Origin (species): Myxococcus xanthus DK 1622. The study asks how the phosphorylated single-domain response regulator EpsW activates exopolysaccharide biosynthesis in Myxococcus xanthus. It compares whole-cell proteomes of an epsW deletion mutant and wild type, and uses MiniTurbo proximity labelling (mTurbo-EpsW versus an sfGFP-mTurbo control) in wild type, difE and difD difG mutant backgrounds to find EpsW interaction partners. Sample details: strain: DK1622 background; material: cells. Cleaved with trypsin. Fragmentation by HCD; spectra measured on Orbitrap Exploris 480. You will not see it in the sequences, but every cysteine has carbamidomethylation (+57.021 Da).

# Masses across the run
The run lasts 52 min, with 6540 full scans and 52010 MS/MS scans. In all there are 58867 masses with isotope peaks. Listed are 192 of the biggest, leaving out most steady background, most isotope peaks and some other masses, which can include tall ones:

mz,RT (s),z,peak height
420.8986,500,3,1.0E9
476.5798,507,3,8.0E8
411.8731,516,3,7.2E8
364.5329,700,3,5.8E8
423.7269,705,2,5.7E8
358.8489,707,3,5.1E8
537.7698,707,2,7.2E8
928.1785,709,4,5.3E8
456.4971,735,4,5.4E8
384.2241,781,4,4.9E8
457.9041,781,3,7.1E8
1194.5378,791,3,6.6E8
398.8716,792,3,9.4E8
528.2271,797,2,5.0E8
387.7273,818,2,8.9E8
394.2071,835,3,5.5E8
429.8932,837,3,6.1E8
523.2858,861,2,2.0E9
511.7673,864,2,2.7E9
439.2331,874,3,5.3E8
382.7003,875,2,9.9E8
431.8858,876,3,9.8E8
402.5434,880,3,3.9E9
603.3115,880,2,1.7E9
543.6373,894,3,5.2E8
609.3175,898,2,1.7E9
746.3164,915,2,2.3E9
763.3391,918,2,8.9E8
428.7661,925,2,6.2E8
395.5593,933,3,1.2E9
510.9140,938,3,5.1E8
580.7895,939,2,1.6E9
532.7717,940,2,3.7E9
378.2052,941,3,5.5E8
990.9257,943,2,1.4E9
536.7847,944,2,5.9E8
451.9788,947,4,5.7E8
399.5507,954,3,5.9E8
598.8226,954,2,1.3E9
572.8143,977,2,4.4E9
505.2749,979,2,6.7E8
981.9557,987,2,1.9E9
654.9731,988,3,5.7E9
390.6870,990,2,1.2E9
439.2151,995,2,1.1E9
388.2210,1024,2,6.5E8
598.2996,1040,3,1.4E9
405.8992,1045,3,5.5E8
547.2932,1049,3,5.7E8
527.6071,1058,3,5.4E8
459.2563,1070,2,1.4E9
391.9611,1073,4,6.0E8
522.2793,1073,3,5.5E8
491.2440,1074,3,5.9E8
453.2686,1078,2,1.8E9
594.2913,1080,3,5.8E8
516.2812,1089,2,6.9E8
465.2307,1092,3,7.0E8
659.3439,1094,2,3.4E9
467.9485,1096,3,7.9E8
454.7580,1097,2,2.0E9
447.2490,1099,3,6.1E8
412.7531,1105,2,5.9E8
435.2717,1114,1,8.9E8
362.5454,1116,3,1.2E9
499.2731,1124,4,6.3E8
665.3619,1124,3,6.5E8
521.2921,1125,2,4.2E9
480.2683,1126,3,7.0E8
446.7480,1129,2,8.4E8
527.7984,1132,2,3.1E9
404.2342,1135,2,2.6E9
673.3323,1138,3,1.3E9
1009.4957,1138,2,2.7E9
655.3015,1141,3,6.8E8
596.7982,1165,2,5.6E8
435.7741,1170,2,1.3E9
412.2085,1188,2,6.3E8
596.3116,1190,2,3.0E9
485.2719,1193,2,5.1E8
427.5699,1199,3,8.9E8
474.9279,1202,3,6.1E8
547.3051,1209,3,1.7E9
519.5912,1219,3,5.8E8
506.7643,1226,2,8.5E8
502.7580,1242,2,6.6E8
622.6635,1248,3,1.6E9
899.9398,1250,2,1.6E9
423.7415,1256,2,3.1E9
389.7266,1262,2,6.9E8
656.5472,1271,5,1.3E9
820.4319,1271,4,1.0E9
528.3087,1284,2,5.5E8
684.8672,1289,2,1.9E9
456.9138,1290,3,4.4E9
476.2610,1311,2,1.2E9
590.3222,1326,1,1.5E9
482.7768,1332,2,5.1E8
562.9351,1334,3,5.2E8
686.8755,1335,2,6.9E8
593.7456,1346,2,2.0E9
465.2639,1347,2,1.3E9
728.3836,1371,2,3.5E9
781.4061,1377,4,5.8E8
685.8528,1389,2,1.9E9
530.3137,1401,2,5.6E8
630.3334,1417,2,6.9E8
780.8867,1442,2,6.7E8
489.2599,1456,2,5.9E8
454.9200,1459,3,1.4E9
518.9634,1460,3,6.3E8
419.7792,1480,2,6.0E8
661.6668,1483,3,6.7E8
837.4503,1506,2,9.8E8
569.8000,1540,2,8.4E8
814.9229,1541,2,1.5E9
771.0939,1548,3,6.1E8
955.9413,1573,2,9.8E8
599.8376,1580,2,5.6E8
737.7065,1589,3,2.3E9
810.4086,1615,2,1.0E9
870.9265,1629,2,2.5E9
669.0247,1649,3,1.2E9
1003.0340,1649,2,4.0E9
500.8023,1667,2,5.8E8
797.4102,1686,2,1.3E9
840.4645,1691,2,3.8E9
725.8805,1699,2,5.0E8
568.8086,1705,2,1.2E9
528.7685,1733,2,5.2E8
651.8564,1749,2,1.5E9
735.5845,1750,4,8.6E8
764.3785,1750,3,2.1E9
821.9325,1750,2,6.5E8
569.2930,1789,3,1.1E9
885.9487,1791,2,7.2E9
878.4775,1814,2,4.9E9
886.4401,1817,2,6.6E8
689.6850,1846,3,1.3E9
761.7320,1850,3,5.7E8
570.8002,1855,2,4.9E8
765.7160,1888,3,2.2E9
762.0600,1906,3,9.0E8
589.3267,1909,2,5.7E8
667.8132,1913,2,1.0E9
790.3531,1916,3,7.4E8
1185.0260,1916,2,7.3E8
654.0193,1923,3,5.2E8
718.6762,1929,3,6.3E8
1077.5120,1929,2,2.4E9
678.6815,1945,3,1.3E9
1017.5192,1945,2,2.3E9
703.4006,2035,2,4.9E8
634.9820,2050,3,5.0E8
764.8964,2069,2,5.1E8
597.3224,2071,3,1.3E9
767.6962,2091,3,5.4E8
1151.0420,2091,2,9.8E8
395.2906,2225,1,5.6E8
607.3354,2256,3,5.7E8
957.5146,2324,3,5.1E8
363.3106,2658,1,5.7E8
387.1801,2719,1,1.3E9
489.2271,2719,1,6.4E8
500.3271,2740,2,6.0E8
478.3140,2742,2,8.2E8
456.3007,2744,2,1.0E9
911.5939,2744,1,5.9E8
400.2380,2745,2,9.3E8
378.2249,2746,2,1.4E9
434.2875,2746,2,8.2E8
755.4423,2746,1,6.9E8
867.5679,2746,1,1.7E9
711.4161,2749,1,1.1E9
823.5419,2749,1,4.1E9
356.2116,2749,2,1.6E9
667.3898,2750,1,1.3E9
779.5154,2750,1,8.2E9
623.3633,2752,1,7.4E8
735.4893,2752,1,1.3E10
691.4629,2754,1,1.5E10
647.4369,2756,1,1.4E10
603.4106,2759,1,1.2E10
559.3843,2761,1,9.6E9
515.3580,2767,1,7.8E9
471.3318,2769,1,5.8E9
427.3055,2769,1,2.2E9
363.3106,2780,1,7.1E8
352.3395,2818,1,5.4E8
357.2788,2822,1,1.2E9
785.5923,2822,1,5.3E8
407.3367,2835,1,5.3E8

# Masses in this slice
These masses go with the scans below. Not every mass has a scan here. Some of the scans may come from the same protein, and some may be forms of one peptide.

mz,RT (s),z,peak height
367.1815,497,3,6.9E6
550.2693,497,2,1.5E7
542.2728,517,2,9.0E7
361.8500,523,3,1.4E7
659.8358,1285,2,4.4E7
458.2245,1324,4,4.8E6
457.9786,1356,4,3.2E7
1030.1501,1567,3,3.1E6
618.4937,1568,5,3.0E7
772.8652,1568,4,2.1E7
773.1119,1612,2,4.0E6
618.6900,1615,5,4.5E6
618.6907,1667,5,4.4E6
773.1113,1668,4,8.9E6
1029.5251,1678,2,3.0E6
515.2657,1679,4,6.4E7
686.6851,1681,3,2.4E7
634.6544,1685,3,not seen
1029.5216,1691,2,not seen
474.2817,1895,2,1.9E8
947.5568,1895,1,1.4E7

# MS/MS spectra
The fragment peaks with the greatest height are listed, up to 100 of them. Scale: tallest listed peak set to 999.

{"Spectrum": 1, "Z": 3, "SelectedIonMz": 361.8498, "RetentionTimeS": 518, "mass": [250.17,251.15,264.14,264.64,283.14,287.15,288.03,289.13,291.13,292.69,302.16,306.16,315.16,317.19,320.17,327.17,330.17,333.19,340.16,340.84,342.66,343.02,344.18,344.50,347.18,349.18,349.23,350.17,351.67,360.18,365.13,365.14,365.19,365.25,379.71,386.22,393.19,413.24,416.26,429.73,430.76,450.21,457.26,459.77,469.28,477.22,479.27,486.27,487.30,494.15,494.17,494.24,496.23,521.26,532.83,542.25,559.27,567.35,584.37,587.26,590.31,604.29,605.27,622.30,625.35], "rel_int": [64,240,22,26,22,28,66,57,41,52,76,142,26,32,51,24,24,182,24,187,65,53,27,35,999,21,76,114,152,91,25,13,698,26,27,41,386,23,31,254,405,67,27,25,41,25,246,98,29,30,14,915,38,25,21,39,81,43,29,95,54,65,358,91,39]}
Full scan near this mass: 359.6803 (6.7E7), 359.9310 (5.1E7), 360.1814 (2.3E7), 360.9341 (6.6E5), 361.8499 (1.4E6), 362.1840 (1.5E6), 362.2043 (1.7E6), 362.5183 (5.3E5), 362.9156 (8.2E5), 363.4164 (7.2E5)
Ions assigned:
y2	306.16
y3	393.19
y4	494.24
y5	622.30
y6^2+	360.18
b2	251.15
b3	365.19
b5	590.31
y2-NH3	289.13
y4-NH3	477.22
y5-H2O	604.29
y5-NH3	605.27
y6-NH3^2+	351.67
b3-H2O	347.18
b5-NH3^2+	287.15
int(NPQ)	340.16
Possible peptides:
1. HINPQTSMR - confident, 99%
Source protein: adenosine deaminase (BHS09_07510, A0AAE6FXB9)

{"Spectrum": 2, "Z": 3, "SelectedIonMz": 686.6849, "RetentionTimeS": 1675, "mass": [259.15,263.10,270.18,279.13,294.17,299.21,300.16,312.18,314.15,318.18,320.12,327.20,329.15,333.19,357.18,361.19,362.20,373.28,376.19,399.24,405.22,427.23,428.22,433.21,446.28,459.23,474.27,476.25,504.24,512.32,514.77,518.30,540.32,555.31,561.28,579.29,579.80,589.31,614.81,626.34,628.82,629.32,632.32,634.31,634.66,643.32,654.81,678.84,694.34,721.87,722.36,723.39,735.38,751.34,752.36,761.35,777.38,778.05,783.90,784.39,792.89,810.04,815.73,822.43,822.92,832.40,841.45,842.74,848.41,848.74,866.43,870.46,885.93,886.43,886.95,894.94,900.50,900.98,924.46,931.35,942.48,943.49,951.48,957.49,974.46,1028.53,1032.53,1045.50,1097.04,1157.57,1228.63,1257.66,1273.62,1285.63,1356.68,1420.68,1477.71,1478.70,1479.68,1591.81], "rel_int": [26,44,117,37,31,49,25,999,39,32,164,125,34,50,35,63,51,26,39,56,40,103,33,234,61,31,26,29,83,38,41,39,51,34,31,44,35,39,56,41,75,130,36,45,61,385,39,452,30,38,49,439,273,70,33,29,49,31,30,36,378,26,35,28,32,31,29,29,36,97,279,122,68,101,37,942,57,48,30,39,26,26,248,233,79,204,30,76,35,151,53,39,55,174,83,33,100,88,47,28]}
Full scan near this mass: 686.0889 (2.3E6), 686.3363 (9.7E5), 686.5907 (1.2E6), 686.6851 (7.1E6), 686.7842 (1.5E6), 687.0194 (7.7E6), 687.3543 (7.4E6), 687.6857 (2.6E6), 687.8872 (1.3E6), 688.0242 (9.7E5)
Ions assigned:
y2	312.18
y4	555.31
y5	626.34
y6	723.39
y6^2+	362.20
y7	870.46
y8	957.49
y9	1028.53
y9^2+	514.77
y10	1157.57
y10^2+	579.29
y11	1228.63
y11^2+	614.81
y12	1285.63
y12^2+	643.32
y13	1356.68
y13^2+	678.84
y14^2+	735.38
y15^2+	792.89
y16^2+	866.43
y17^2+	894.94
y18^2+	951.48
y18^3+	634.66
b3	270.18
b4	327.20
b5	474.27
b6	589.31
b19^2+	942.48
y2-H2O	294.17
y12-H2O^2+	634.31
y15-H2O^2+	783.90
y15-NH3^2+	784.39
y17-H2O^2+	885.93
y17-NH3^2+	886.43
a4	299.21
a5	446.28
int(FD)	263.10
int(DLA)	300.16
int(IGF)	318.18
int(GFD)	320.12
int(AGAE)	329.15
int(DLAG)	357.18
int(FDL)	376.19
int(IGFD)	433.21
Possible peptides:
1. GVIGFDLAGAEASFPAKDHR - confident, 99%
Source protein: adenosine deaminase (BHS09_07510, A0AAE6FXB9)

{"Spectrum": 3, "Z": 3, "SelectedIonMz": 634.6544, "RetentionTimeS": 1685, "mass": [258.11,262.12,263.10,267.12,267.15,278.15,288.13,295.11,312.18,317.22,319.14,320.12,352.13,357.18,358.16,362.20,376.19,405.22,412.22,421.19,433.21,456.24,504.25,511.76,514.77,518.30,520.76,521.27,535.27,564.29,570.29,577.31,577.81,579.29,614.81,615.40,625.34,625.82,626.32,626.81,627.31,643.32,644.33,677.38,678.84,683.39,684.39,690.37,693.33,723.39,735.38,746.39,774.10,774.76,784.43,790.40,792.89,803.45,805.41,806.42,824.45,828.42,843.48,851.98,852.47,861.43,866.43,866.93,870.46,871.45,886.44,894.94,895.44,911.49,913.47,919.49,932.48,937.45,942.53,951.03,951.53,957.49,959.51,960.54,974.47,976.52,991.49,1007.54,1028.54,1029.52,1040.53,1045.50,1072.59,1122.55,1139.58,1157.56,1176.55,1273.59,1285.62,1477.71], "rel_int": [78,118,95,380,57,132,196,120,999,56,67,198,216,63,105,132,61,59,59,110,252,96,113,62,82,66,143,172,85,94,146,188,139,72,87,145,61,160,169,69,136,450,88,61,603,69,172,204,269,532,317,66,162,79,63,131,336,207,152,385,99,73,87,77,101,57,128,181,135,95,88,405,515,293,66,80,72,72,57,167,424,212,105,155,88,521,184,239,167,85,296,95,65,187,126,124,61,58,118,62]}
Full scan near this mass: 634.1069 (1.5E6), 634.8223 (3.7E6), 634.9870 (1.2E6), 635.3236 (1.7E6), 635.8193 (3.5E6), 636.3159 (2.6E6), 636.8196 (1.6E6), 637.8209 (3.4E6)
Against scan 2, this peptide measures about 156.09 Da lighter. Recurring here: that scan's y11^2+, y12, y12^2+, y13^2+, y14^2+, y15^2+, y16^2+ and y17^2+. Shifted by that mass: scan 2's b6 to 433.21 (b4 here).
Ions assigned:
y2	312.18
y4^2+	278.15
y6	723.39
y6^2+	362.20
y7	870.46
y8	957.49
y9	1028.54
y9^2+	514.77
y10^2+	579.29
y11^2+	614.81
y12	1285.62
y12^2+	643.32
y13^2+	678.84
y14^2+	735.38
y15^2+	792.89
y16^2+	866.43
y17^2+	894.94
b4	433.21
a4	405.22
int(GAE)	258.11
int(GFD)	320.12
int(DLAG)	357.18
int(FDL)	376.19
int(PAKD)	412.22
y16^2+ isotope	866.93
y17^2+ isotope	895.44
Possible peptides:
1. IGFDLAGAEASFPAKDHR - confident, 99%
Source protein: adenosine deaminase (BHS09_07510, A0AAE6FXB9)

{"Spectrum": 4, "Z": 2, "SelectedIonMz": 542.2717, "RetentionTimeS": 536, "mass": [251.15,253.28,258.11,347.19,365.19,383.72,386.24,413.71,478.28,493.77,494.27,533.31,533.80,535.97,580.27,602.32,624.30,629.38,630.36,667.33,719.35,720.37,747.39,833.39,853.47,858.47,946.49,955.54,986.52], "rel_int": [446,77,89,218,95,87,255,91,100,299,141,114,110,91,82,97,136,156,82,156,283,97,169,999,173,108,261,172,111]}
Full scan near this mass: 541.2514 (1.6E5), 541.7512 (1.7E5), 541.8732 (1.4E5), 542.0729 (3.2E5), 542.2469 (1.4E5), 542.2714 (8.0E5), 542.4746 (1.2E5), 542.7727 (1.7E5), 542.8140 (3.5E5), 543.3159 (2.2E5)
Ions assigned:
y6	719.35
y7	833.39
y8	946.49
b2	251.15
b3	365.19
b3-H2O	347.19
Possible peptides:
1. HINPQTSMR - fairly confident, 90%
Source protein: adenosine deaminase (BHS09_07510, A0AAE6FXB9)

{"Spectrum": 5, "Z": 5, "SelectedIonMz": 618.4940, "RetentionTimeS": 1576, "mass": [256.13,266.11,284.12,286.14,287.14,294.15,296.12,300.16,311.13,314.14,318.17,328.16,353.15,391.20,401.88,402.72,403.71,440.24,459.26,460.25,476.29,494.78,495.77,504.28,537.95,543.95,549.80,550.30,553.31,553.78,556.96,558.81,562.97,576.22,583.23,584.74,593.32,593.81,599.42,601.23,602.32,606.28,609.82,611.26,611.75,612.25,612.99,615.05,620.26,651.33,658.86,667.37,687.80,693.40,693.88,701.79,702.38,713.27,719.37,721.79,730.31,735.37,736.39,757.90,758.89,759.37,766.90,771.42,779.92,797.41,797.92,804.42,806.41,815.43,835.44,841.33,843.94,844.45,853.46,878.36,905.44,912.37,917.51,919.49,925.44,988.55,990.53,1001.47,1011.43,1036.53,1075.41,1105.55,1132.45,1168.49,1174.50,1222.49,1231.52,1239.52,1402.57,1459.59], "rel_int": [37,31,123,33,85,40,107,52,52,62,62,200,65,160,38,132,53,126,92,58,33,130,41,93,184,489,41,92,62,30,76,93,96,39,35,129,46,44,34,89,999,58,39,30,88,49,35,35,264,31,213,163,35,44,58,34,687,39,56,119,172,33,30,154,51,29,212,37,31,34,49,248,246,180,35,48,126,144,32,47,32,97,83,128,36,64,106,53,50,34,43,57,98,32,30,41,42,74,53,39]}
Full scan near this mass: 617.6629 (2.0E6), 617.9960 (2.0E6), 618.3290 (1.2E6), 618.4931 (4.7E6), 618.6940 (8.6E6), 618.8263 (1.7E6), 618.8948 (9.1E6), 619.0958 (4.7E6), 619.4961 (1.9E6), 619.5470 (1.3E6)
Ions assigned:
y4	440.24
y5	553.31
y6	667.37
y7	804.42
y7^2+	402.72
y8	917.51
y8^2+	459.26
y9	988.55
y9^2+	494.78
y10^2+	558.81
y11^2+	602.32
y11^3+	401.88
y12^2+	658.86
y13^2+	702.38
y14^2+	766.90
y15^2+	815.43
y15^3+	543.95
y16^2+	843.94
y16^3+	562.97
b3	328.16
b11	1168.49
b11^2+	584.74
b12	1239.52
b12^2+	620.26
b13	1402.57
b13^2+	701.79
b14	1459.59
b14^2+	730.31
y10-NH3^2+	550.30
y11-H2O^2+	593.32
y11-NH3^2+	593.81
y14-H2O^2+	757.90
b3-NH3	311.13
b12-NH3	1222.49
b12-H2O^2+	611.26
b12-NH3^2+	611.75
b14-NH3^2+	721.79
b17-NH3^2+	878.36
int(GPE-H2O)	266.11
int(GPE)	284.12
int(SQA)	287.14
int(PES-H2O)	296.12
int(PES)	314.14
y16^2+ isotope	844.45
Possible peptides:
1. NNVNCTAHAGEAYGPESISQAIHNLGAHR - confident, 99%
Source protein: adenosine deaminase (BHS09_07510, A0AAE6FXB9)

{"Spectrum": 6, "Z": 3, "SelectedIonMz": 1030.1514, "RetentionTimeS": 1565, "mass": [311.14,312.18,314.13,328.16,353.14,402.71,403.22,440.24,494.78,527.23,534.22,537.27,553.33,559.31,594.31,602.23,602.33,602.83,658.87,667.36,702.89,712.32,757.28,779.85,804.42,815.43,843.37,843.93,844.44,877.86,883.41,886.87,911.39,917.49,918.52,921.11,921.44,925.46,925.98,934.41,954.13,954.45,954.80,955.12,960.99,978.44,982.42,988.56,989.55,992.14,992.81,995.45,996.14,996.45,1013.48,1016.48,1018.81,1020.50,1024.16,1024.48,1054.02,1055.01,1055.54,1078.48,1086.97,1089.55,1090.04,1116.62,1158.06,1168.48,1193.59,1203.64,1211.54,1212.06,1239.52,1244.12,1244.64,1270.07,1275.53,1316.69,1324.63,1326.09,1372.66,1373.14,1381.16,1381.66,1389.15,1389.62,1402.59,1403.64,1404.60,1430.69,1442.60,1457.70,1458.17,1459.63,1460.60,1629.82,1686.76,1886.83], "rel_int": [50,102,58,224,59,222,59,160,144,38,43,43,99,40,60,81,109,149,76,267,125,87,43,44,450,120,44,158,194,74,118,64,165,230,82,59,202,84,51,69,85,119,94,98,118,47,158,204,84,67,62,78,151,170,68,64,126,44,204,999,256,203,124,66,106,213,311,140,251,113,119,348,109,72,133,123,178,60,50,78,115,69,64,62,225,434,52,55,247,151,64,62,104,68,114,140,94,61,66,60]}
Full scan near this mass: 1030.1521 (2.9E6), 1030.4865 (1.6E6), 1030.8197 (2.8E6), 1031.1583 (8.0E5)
The same neutral mass as scan 5, at another charge and at about the same time. Shared peaks include scan 5's y7^2+, y8, y9, y9^2+, y11^2+, y12^2+, y15^2+ and y16^2+.
Ions assigned:
y2	312.18
y4	440.24
y5	553.33
y6	667.36
y7	804.42
y7^2+	402.71
y8	917.49
y9	988.56
y9^2+	494.78
y10	1116.62
y11	1203.64
y11^2+	602.33
y12^2+	658.87
y15	1629.82
y15^2+	815.43
y16^2+	843.93
y17^2+	925.46
y18^2+	960.99
y20^2+	1054.02
y21^2+	1089.55
y22^2+	1158.06
y23^2+	1193.59
y24^2+	1244.12
y26^2+	1381.16
y26^3+	921.11
y27^2+	1430.69
y27^3+	954.13
y28^3+	992.14
b3	328.16
b5	602.23
b8	911.39
b9	982.42
b11	1168.48
b12	1239.52
b13	1402.59
b14	1459.63
b17^2+	886.87
b23^2+	1211.54
b27^2+	1389.15
y26-NH3^2+	1372.66
b3-NH3	311.14
b7-NH3	757.28
b14-NH3	1442.60
b17-H2O^2+	877.86
b18-H2O^2+	934.41
precursor-H2O^3+	1024.16
precursor-NH3^3+	1024.48
int(PES)	314.13
y11^2+ isotope	602.83
y26^2+ isotope	1381.66
Possible peptides:
1. NNVNCTAHAGEAYGPESISQAIHNLGAHR - confident, 99%
Source protein: adenosine deaminase (BHS09_07510, A0AAE6FXB9)

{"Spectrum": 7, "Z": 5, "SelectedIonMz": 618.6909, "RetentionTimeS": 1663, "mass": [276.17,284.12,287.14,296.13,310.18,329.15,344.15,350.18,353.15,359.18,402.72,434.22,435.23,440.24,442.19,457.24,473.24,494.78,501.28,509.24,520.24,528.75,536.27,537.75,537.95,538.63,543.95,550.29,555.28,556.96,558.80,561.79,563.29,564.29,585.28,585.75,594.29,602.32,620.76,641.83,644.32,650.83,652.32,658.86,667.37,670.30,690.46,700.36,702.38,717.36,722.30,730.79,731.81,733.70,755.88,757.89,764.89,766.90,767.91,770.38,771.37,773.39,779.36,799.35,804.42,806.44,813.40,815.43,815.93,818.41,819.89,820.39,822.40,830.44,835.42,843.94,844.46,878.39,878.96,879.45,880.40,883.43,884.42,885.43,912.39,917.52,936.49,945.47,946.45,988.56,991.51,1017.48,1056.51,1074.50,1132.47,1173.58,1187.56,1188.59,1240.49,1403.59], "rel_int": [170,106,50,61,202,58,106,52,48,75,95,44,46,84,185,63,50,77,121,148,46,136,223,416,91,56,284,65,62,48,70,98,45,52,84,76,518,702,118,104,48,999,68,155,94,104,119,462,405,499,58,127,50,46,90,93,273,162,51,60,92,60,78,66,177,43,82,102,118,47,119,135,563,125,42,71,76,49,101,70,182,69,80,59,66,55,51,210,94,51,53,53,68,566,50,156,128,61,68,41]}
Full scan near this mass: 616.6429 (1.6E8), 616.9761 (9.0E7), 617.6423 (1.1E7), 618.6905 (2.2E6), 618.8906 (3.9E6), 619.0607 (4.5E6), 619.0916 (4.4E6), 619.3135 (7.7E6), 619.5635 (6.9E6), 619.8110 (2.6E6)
Relative to scan 5, this peptide measures about 0.98 Da heavier. The peaks in common include that scan's y10^2+, y11^2+, y12^2+, y13^2+, y14^2+, y15^2+, y15^3+ and y16^2+. Shifted by that mass, divided by the ion's charge: scan 5's b3 to 329.15, b12 to 1240.49, b12^2+ to 620.76, b14^2+ to 730.79.
Ions assigned:
y4	440.24
y6	667.37
y7	804.42
y7^2+	402.72
y8	917.52
y9	988.56
y9^2+	494.78
y10^2+	558.80
y11^2+	602.32
y12^2+	658.86
y13^2+	702.38
y14^2+	766.90
y15^2+	815.43
y15^3+	543.95
y16^2+	843.94
b3	329.15
b12	1240.49
b12^2+	620.76
b13	1403.59
b14^2+	730.79
y10-NH3^2+	550.29
y14-H2O^2+	757.89
y16-NH3^2+	835.42
int(GPE)	284.12
int(SQA)	287.14
y15^2+ isotope	815.93
Possible peptides:
1. N(deam)NVNCTAHAGEAYGPESISQAIHNLGAHR - tentative, 60%
2. NN(deam)VNCTAHAGEAYGPESISQAIHNLGAHR - doubtful, 35%
Localization is not certain.
Source protein: adenosine deaminase (BHS09_07510, A0AAE6FXB9)

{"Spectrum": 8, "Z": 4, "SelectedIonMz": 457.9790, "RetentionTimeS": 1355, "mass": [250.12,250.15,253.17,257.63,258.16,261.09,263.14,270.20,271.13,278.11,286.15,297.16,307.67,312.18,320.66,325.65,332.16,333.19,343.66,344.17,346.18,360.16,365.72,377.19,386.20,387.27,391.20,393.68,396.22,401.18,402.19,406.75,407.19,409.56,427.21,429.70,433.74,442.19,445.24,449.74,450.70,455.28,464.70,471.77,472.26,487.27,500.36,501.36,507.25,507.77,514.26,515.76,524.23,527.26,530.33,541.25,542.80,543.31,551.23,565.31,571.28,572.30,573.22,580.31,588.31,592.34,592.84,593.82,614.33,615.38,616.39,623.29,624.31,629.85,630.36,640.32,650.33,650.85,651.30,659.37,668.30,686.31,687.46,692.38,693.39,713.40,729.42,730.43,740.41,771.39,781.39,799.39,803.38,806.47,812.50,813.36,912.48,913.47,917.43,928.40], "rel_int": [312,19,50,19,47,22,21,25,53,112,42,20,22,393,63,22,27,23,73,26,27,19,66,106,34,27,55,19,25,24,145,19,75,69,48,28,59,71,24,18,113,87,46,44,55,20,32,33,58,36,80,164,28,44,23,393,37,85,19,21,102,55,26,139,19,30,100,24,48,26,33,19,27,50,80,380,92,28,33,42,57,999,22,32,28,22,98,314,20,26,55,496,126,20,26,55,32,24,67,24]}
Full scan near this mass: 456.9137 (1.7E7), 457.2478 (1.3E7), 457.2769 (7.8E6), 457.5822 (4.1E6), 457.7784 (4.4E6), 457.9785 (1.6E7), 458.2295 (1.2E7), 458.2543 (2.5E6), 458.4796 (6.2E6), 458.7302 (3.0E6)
Ions assigned:
y2	312.18
y3	427.21
y4	541.25
y4^2+	271.13
y5	640.32
y5^2+	320.66
y6	803.38
y6^2+	402.19
y7	917.43
y8^2+	515.76
y8^3+	344.17
y9^2+	572.30
b2	270.20
b4	514.26
b4^2+	257.63
b5	571.28
b5^2+	286.15
b6	686.31
b6^2+	343.66
b7	799.39
b8	912.48
y4-NH3	524.23
y5-NH3	623.29
y6-NH3^2+	393.68
y7-NH3^2+	450.70
y8-NH3^2+	507.25
b2-NH3	253.17
b6-H2O	668.30
b7-H2O	781.39
b7-H2O^2+	391.20
int(NY-CO)	250.12
int(YV)	263.14
int(NY)	278.11
int(RED)	401.18
Possible peptides:
1. LREDGDLLNYVNDHR - confident, 99%
Source protein: adenosine deaminase (BHS09_07510, A0AAE6FXB9)

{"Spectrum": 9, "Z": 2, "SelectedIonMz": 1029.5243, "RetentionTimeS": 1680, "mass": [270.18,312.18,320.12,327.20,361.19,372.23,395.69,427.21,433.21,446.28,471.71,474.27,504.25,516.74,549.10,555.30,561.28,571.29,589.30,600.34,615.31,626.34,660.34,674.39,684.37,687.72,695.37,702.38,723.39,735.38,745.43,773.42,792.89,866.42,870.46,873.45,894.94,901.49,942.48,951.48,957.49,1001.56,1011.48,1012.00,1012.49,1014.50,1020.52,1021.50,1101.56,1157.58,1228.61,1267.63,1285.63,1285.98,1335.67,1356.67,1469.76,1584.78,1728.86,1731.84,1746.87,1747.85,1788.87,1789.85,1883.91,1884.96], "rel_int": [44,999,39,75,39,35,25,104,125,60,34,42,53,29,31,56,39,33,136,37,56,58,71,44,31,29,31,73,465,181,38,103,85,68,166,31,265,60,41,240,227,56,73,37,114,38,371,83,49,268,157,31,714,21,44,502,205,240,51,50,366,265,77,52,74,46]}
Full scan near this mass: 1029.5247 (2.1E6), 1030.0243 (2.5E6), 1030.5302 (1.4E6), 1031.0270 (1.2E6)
Same neutral mass as scan 2, in a different charge state and at about the same time. Shared peaks include that scan's y11, y12, y13, y14^2+, y15^2+, y16^2+, y17^2+ and y18^2+.
Ions assigned:
y2	312.18
y3	427.21
y4	555.30
y5	626.34
y6	723.39
y7	870.46
y8	957.49
y10	1157.58
y11	1228.61
y12	1285.63
y13	1356.67
y14	1469.76
y14^2+	735.38
y15	1584.78
y15^2+	792.89
y16	1731.84
y16^2+	866.42
y17	1788.87
y17^2+	894.94
y18^2+	951.48
b3	270.18
b4	327.20
b5	474.27
b6	589.30
b7	702.38
b8	773.42
b10	901.49
b12	1101.56
b14	1335.67
b18	1746.87
b19	1883.91
b19^2+	942.48
y9-NH3	1011.48
y12-H2O	1267.63
y18-NH3	1884.96
b6-H2O	571.29
b7-H2O	684.37
b18-H2O	1728.86
a5	446.28
a7	674.39
a8	745.43
precursor-H2O^2+	1020.52
int(GFD)	320.12
int(IGFD)	433.21
Possible peptides:
1. GVIGFDLAGAEASFPAKDHR - confident, 99%
Source protein: adenosine deaminase (BHS09_07510, A0AAE6FXB9)

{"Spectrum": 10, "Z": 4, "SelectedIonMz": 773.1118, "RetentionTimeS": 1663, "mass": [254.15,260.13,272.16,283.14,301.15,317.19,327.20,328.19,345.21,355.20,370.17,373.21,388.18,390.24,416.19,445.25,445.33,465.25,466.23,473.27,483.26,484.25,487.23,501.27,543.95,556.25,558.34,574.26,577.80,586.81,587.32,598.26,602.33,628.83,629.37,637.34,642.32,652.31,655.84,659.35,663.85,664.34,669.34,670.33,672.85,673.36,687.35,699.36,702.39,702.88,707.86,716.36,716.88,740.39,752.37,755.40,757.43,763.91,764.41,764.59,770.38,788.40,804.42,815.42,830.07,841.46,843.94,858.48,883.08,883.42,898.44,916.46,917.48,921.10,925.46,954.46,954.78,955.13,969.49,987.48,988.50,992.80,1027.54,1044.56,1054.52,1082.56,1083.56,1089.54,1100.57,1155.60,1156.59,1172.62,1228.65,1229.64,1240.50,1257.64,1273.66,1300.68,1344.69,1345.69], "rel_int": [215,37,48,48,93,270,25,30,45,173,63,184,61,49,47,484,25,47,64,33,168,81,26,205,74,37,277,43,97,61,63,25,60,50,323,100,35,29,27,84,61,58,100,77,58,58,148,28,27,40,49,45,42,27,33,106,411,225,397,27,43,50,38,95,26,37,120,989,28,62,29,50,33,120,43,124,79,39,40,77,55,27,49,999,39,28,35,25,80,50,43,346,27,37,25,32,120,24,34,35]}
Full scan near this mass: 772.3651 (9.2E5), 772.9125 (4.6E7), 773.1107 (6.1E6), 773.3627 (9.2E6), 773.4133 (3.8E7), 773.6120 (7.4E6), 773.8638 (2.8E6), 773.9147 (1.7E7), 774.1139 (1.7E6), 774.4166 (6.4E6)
Ions assigned:
y7	804.42
y11^2+	602.33
y13^2+	702.39
y15^2+	815.42
y15^3+	543.95
y16^2+	843.94
y17^2+	925.46
y21^2+	1089.54
y25^3+	883.08
y26^3+	921.10
b12	1240.50
y17-H2O^2+	916.46
a3	301.15
y25^3+ isotope	883.42
Possible peptides:
1. NN(deam)VNCTAHAGEAYGPESISQAIHNLGAHR - doubtful, 25%
2. NNVN(deam)CTAHAGEAYGPESISQAIHNLGAHR - doubtful, 10%
3. N(deam)NVNCTAHAGEAYGPESISQAIHNLGAHR - doubtful, 10%
Localization is not certain.
Source protein: adenosine deaminase (BHS09_07510, A0AAE6FXB9), if the peptide is right

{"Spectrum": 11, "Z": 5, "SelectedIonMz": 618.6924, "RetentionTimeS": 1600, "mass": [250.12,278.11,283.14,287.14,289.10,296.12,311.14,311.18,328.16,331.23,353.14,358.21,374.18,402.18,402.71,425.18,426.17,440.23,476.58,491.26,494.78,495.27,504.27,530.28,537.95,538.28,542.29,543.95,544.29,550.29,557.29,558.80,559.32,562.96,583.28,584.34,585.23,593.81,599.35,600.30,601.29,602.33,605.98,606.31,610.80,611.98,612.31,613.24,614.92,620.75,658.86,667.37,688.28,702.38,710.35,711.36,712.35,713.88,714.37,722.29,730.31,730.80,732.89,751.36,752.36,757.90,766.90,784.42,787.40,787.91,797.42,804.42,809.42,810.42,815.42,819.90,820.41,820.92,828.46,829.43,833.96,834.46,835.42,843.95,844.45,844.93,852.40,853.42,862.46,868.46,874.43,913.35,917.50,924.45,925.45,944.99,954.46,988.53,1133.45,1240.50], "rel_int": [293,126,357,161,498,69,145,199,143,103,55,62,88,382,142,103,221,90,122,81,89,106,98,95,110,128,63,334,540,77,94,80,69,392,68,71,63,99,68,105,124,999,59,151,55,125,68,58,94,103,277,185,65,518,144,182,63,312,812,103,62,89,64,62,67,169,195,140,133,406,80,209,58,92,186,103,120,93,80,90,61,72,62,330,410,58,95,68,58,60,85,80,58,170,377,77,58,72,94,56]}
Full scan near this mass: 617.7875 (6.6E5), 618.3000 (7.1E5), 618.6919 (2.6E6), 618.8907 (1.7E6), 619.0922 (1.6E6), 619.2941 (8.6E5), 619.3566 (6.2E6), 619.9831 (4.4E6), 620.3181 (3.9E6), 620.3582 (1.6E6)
Relative to scan 5, the neutral mass is about 0.99 Da heavier. Shared peaks include that scan's y11^2+, y12^2+, y13^2+, y14^2+, y15^2+, y15^3+, y16^2+ and y16^3+. Shifted by that mass, divided by the ion's charge: that scan's b11^2+ to 585.23, b12 to 1240.50, b12^2+ to 620.75, b14^2+ to 730.80.
Ions assigned:
y4	440.23
y6	667.37
y7	804.42
y7^2+	402.71
y8	917.50
y9	988.53
y9^2+	494.78
y10^2+	558.80
y11^2+	602.33
y12^2+	658.86
y13^2+	702.38
y14^2+	766.90
y15^2+	815.42
y15^3+	543.95
y16^2+	843.95
y16^3+	562.96
y27^3+	954.46
b3	328.16
b11^2+	585.23
b12	1240.50
b12^2+	620.75
b14^2+	730.80
y7-NH3	787.40
y10-NH3^2+	550.29
y11-NH3^2+	593.81
y14-H2O^2+	757.90
y16-NH3^2+	835.42
b3-NH3	311.14
b4-H2O	425.18
b4-NH3	426.17
b14-NH3^2+	722.29
int(SQA)	287.14
y15^3+ isotope	544.29
y16^2+ isotope	844.45
Possible peptides:
1. NNVN(deam)CTAHAGEAYGPESISQAIHNLGAHR - leaning, 70%
2. N(deam)NVNCTAHAGEAYGPESISQAIHNLGAHR - doubtful, 5%
3. NN(deam)VNCTAHAGEAYGPESISQAIHNLGAHR - doubtful, 5%
Localization is not certain.
Source protein: adenosine deaminase (BHS09_07510, A0AAE6FXB9), if the peptide is right

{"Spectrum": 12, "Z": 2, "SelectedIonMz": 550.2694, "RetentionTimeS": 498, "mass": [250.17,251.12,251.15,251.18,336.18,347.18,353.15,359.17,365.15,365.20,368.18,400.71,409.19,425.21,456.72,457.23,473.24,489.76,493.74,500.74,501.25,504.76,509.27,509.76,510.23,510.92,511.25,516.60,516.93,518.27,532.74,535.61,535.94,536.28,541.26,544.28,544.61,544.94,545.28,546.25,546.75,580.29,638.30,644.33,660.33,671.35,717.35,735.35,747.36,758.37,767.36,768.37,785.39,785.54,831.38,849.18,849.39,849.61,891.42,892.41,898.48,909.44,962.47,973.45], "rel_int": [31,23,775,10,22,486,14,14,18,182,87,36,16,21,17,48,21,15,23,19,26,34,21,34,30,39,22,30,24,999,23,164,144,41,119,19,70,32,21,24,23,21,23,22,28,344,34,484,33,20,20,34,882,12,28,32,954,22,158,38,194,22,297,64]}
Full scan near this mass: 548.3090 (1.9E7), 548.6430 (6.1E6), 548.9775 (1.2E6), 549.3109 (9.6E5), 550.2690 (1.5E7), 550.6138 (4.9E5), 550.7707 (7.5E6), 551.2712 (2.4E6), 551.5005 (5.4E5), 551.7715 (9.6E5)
Relative to scan 4, this peptide measures about 16.00 Da heavier. The peaks in common include that scan's b2 and b3. Shifted by that mass: scan 4's y6 to 735.35, y7 to 849.39, y8 to 962.47.
Ions assigned:
y3	409.19
y4	510.23
y5	638.30
y6	735.35
y6^2+	368.18
y7	849.39
y8	962.47
b2	251.15
b3	365.20
y6-CH4SO	671.35
y6-CH4SO^2+	336.18
y6-H2O^2+	359.17
y7-CH4SO	785.39
y7-H2O	831.38
y8-CH4SO	898.48
b3-H2O	347.18
precursor-CH4SO^2+	518.27
Possible peptides:
1. HINPQTSM(ox)R - confident, 99%
Source protein: adenosine deaminase (BHS09_07510, A0AAE6FXB9)

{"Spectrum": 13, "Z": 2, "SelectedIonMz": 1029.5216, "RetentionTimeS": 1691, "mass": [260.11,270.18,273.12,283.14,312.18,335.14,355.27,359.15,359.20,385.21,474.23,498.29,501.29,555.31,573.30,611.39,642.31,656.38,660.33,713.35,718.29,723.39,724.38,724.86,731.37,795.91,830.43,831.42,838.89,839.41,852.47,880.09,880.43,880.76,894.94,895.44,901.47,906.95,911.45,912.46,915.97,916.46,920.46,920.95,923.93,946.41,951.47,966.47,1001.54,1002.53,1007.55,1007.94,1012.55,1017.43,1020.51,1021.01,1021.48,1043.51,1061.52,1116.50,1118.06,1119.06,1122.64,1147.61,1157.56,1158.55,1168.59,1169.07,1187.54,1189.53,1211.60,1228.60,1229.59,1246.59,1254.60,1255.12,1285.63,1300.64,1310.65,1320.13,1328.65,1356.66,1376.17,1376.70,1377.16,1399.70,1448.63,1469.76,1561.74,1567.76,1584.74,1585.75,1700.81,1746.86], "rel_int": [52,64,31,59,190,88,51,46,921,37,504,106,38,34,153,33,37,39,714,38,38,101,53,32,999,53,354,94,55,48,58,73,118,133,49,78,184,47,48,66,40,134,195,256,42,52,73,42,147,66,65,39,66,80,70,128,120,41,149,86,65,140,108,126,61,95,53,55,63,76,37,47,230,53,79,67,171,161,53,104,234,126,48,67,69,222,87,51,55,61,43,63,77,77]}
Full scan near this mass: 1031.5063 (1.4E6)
The same neutral mass as scan 2, in a different charge state and at about the same time. The peaks in common include that scan's y4, y6, y10, y11, y12, y13, y17^2+ and y18^2+.
Ions assigned:
y2	312.18
y4	555.31
y6	723.39
y10	1157.56
y11	1228.60
y12	1285.63
y13	1356.66
y14	1469.76
y17^2+	894.94
y18^2+	951.47
b3	270.18
b9	830.43
b10	901.47
b18	1746.86
y11-NH3	1211.60
y15-NH3	1567.76
precursor-H2O^2+	1020.51
precursor-NH3^2+	1021.01
y17^2+ isotope	895.44
Possible peptides:
1. GVIGFDLAGAEASFPAKDHR - confident, 99%
Source protein: adenosine deaminase (BHS09_07510, A0AAE6FXB9)

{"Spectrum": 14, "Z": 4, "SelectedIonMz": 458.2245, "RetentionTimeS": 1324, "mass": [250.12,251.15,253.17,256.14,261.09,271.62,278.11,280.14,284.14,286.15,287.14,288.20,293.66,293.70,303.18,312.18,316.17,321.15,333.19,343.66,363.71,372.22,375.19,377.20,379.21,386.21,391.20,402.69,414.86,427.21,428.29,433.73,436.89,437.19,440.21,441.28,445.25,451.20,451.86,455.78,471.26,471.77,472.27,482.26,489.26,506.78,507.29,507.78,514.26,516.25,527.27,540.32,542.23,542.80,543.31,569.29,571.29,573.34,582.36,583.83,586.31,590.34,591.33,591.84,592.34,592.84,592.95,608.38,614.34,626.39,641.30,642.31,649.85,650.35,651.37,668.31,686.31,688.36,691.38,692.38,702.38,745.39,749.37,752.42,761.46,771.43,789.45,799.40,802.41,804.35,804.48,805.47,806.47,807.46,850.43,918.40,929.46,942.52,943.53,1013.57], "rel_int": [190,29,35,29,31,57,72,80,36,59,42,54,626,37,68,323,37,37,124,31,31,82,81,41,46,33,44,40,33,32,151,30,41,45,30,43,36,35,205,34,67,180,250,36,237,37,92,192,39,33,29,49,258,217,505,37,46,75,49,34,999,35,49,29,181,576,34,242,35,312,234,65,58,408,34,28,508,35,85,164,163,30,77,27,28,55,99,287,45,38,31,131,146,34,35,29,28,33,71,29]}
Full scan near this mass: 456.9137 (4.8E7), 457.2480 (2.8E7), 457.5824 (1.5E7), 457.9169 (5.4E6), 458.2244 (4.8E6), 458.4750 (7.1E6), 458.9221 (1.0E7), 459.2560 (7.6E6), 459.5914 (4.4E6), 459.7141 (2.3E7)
Relative to scan 8, the neutral mass is about 0.98 Da heavier. Shared peaks include scan 8's b4, b5, b5^2+, b6, b6^2+, b7, y2 and y3. Shifted by that mass, divided by the ion's charge: scan 8's y4 to 542.23, y4^2+ to 271.62, y5 to 641.30, y5^2+ to 321.15, y6^2+ to 402.69.
Ions assigned:
y2	312.18
y3	427.21
y4	542.23
y4^2+	271.62
y5	641.30
y5^2+	321.15
y6^2+	402.69
y7	918.40
y8^2+	516.25
b4	514.26
b5	571.29
b5^2+	286.15
b6	686.31
b6^2+	343.66
b7	799.40
y7-NH3^2+	451.20
b2-NH3	253.17
b6-H2O	668.31
b7-H2O^2+	391.20
Possible peptides:
1. LREDGDLLNYVN(deam)DHR - confident, 99%
Source protein: adenosine deaminase (BHS09_07510, A0AAE6FXB9)

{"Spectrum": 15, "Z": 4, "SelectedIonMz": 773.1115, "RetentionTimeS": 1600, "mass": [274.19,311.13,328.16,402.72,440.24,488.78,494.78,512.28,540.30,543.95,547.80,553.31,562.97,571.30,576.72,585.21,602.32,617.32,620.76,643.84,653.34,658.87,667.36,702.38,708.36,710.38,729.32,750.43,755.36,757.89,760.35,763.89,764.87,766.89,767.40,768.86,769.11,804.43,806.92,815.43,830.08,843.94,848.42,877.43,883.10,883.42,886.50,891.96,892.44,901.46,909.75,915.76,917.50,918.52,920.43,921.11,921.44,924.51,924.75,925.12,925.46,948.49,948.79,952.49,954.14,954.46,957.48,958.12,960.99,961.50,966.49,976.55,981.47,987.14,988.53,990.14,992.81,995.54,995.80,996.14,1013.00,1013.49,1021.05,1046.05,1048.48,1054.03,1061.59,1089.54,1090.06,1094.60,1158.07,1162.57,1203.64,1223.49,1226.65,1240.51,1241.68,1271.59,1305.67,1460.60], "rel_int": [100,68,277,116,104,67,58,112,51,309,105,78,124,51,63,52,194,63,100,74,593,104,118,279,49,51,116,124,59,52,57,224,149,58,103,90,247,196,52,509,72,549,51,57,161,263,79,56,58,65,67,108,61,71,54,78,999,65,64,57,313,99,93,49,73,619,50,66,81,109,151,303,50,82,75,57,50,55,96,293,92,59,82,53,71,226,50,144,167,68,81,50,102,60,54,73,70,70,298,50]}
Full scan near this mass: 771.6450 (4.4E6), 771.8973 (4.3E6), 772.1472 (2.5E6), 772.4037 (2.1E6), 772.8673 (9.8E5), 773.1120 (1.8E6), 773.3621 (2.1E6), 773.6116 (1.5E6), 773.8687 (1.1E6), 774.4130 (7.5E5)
Compared with scan 5, the neutral mass is about 0.98 Da heavier. Recurring here: that scan's y9^2+, y11^2+, y12^2+, y13^2+, y15^2+, y15^3+, y16^2+ and y16^3+. Shifted by that mass, divided by the ion's charge: that scan's b12 to 1240.51, b12^2+ to 620.76, b14 to 1460.60.
Ions assigned:
y4	440.24
y6	667.36
y7	804.43
y7^2+	402.72
y9^2+	494.78
y11	1203.64
y11^2+	602.32
y12^2+	658.87
y13^2+	702.38
y15^2+	815.43
y15^3+	543.95
y16^2+	843.94
y16^3+	562.97
y17^3+	617.32
y18^2+	960.99
y20^2+	1054.03
y21^2+	1089.54
y22^2+	1158.07
y25^3+	883.10
y26^3+	921.44
y27^3+	954.46
b3	328.16
b12	1240.51
b12^2+	620.76
b14	1460.60
y14-H2O^2+	757.89
y15-NH3^2+	806.92
y18-NH3^2+	952.49
b3-NH3	311.13
b5-H2O	585.21
b11-NH3^2+	576.72
b12-NH3	1223.49
precursor-NH3^4+	768.86
precursor-NH3^4+ isotope	769.11
y18^2+ isotope	961.50
Possible peptides:
1. NNVN(deam)CTAHAGEAYGPESISQAIHNLGAHR - leaning, 75%
2. NN(deam)VNCTAHAGEAYGPESISQAIHNLGAHR - doubtful, 5%
3. N(deam)NVNCTAHAGEAYGPESISQAIHNLGAHR - doubtful, 5%
Localization is not certain.
Source protein: adenosine deaminase (BHS09_07510, A0AAE6FXB9)

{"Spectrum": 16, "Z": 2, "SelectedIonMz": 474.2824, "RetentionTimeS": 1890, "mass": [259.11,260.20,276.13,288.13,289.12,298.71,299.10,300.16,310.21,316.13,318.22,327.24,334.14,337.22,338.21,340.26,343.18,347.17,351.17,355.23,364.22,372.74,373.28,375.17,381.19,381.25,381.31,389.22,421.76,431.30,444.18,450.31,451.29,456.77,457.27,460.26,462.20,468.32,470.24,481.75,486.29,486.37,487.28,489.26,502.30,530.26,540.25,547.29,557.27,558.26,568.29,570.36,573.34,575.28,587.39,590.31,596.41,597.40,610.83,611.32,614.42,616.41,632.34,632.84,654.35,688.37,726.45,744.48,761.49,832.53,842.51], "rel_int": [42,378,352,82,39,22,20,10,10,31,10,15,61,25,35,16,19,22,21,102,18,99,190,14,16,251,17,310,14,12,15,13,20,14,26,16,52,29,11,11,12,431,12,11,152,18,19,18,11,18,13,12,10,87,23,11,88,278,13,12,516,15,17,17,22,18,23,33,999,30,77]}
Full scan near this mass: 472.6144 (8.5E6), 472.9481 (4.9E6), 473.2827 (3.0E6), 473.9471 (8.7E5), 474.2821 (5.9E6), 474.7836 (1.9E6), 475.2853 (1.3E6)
Ions assigned:
y2	260.20
y3	373.28
y4	486.37
y5	614.42
y6	761.49
y6^2+	381.25
y7	832.53
b3	334.14
b4	462.20
b5	575.28
b6	688.37
y5-NH3	597.40
y6-NH3^2+	372.74
b3-H2O	316.13
b4-H2O	444.18
b5-H2O	557.27
b5-NH3	558.26
a5	547.29
int(FQ)	276.13
int(LIL)	340.26
int(AFQ)	347.17
int(QLI)	355.23
int(FQL)	389.22
int(AFQL)	460.26
int(QLIL)	468.32
int(FQLI)	502.30
Possible peptides:
1. DAFQLILK - confident, 99%
Source protein: adenosine deaminase (BHS09_07510, A0AAE6FXB9)

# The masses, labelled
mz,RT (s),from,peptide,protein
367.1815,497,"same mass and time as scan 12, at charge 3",HINPQTSM(ox)R,adenosine deaminase (A0AAE6FXB9)
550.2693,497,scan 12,HINPQTSM(ox)R,adenosine deaminase (A0AAE6FXB9)
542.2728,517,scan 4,HINPQTSMR,adenosine deaminase (A0AAE6FXB9)
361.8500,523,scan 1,HINPQTSMR,adenosine deaminase (A0AAE6FXB9)
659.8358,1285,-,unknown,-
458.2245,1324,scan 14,LREDGDLLNYVN(deam)DHR,adenosine deaminase (A0AAE6FXB9)
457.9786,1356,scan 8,LREDGDLLNYVNDHR,adenosine deaminase (A0AAE6FXB9)
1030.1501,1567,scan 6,NNVNCTAHAGEAYGPESISQAIHNLGAHR,adenosine deaminase (A0AAE6FXB9)
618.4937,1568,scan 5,NNVNCTAHAGEAYGPESISQAIHNLGAHR,adenosine deaminase (A0AAE6FXB9)
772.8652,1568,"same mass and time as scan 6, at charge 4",NNVNCTAHAGEAYGPESISQAIHNLGAHR,adenosine deaminase (A0AAE6FXB9)
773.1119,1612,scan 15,NNVN(deam)CTAHAGEAYGPESISQAIHNLGAHR (site uncertain),adenosine deaminase (A0AAE6FXB9)
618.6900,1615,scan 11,NNVN(deam)CTAHAGEAYGPESISQAIHNLGAHR (uncertain),"adenosine deaminase (A0AAE6FXB9), if the peptide is right"
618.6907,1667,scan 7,N(deam)NVNCTAHAGEAYGPESISQAIHNLGAHR (site uncertain),adenosine deaminase (A0AAE6FXB9)
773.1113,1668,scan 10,NN(deam)VNCTAHAGEAYGPESISQAIHNLGAHR (only a guess),"adenosine deaminase (A0AAE6FXB9), if the peptide is right"
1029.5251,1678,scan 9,GVIGFDLAGAEASFPAKDHR,adenosine deaminase (A0AAE6FXB9)
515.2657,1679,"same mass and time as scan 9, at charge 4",GVIGFDLAGAEASFPAKDHR,adenosine deaminase (A0AAE6FXB9)
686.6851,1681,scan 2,GVIGFDLAGAEASFPAKDHR,adenosine deaminase (A0AAE6FXB9)
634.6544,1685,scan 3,IGFDLAGAEASFPAKDHR,adenosine deaminase (A0AAE6FXB9)
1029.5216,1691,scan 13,GVIGFDLAGAEASFPAKDHR,adenosine deaminase (A0AAE6FXB9)
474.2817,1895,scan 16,DAFQLILK,adenosine deaminase (A0AAE6FXB9)
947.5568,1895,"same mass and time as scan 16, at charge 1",DAFQLILK,adenosine deaminase (A0AAE6FXB9)

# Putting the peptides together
- Scans 1, 2, 3, 4, 5, 6, 7, 8, 9, 12, 13, 14, 15 and 16: 6 peptides of adenosine deaminase (BHS09_07510, A0AAE6FXB9). These scans cover residues 176-184, 196-252 and 259-273 of its 386 residues. Scans 10 and 11 may belong here too.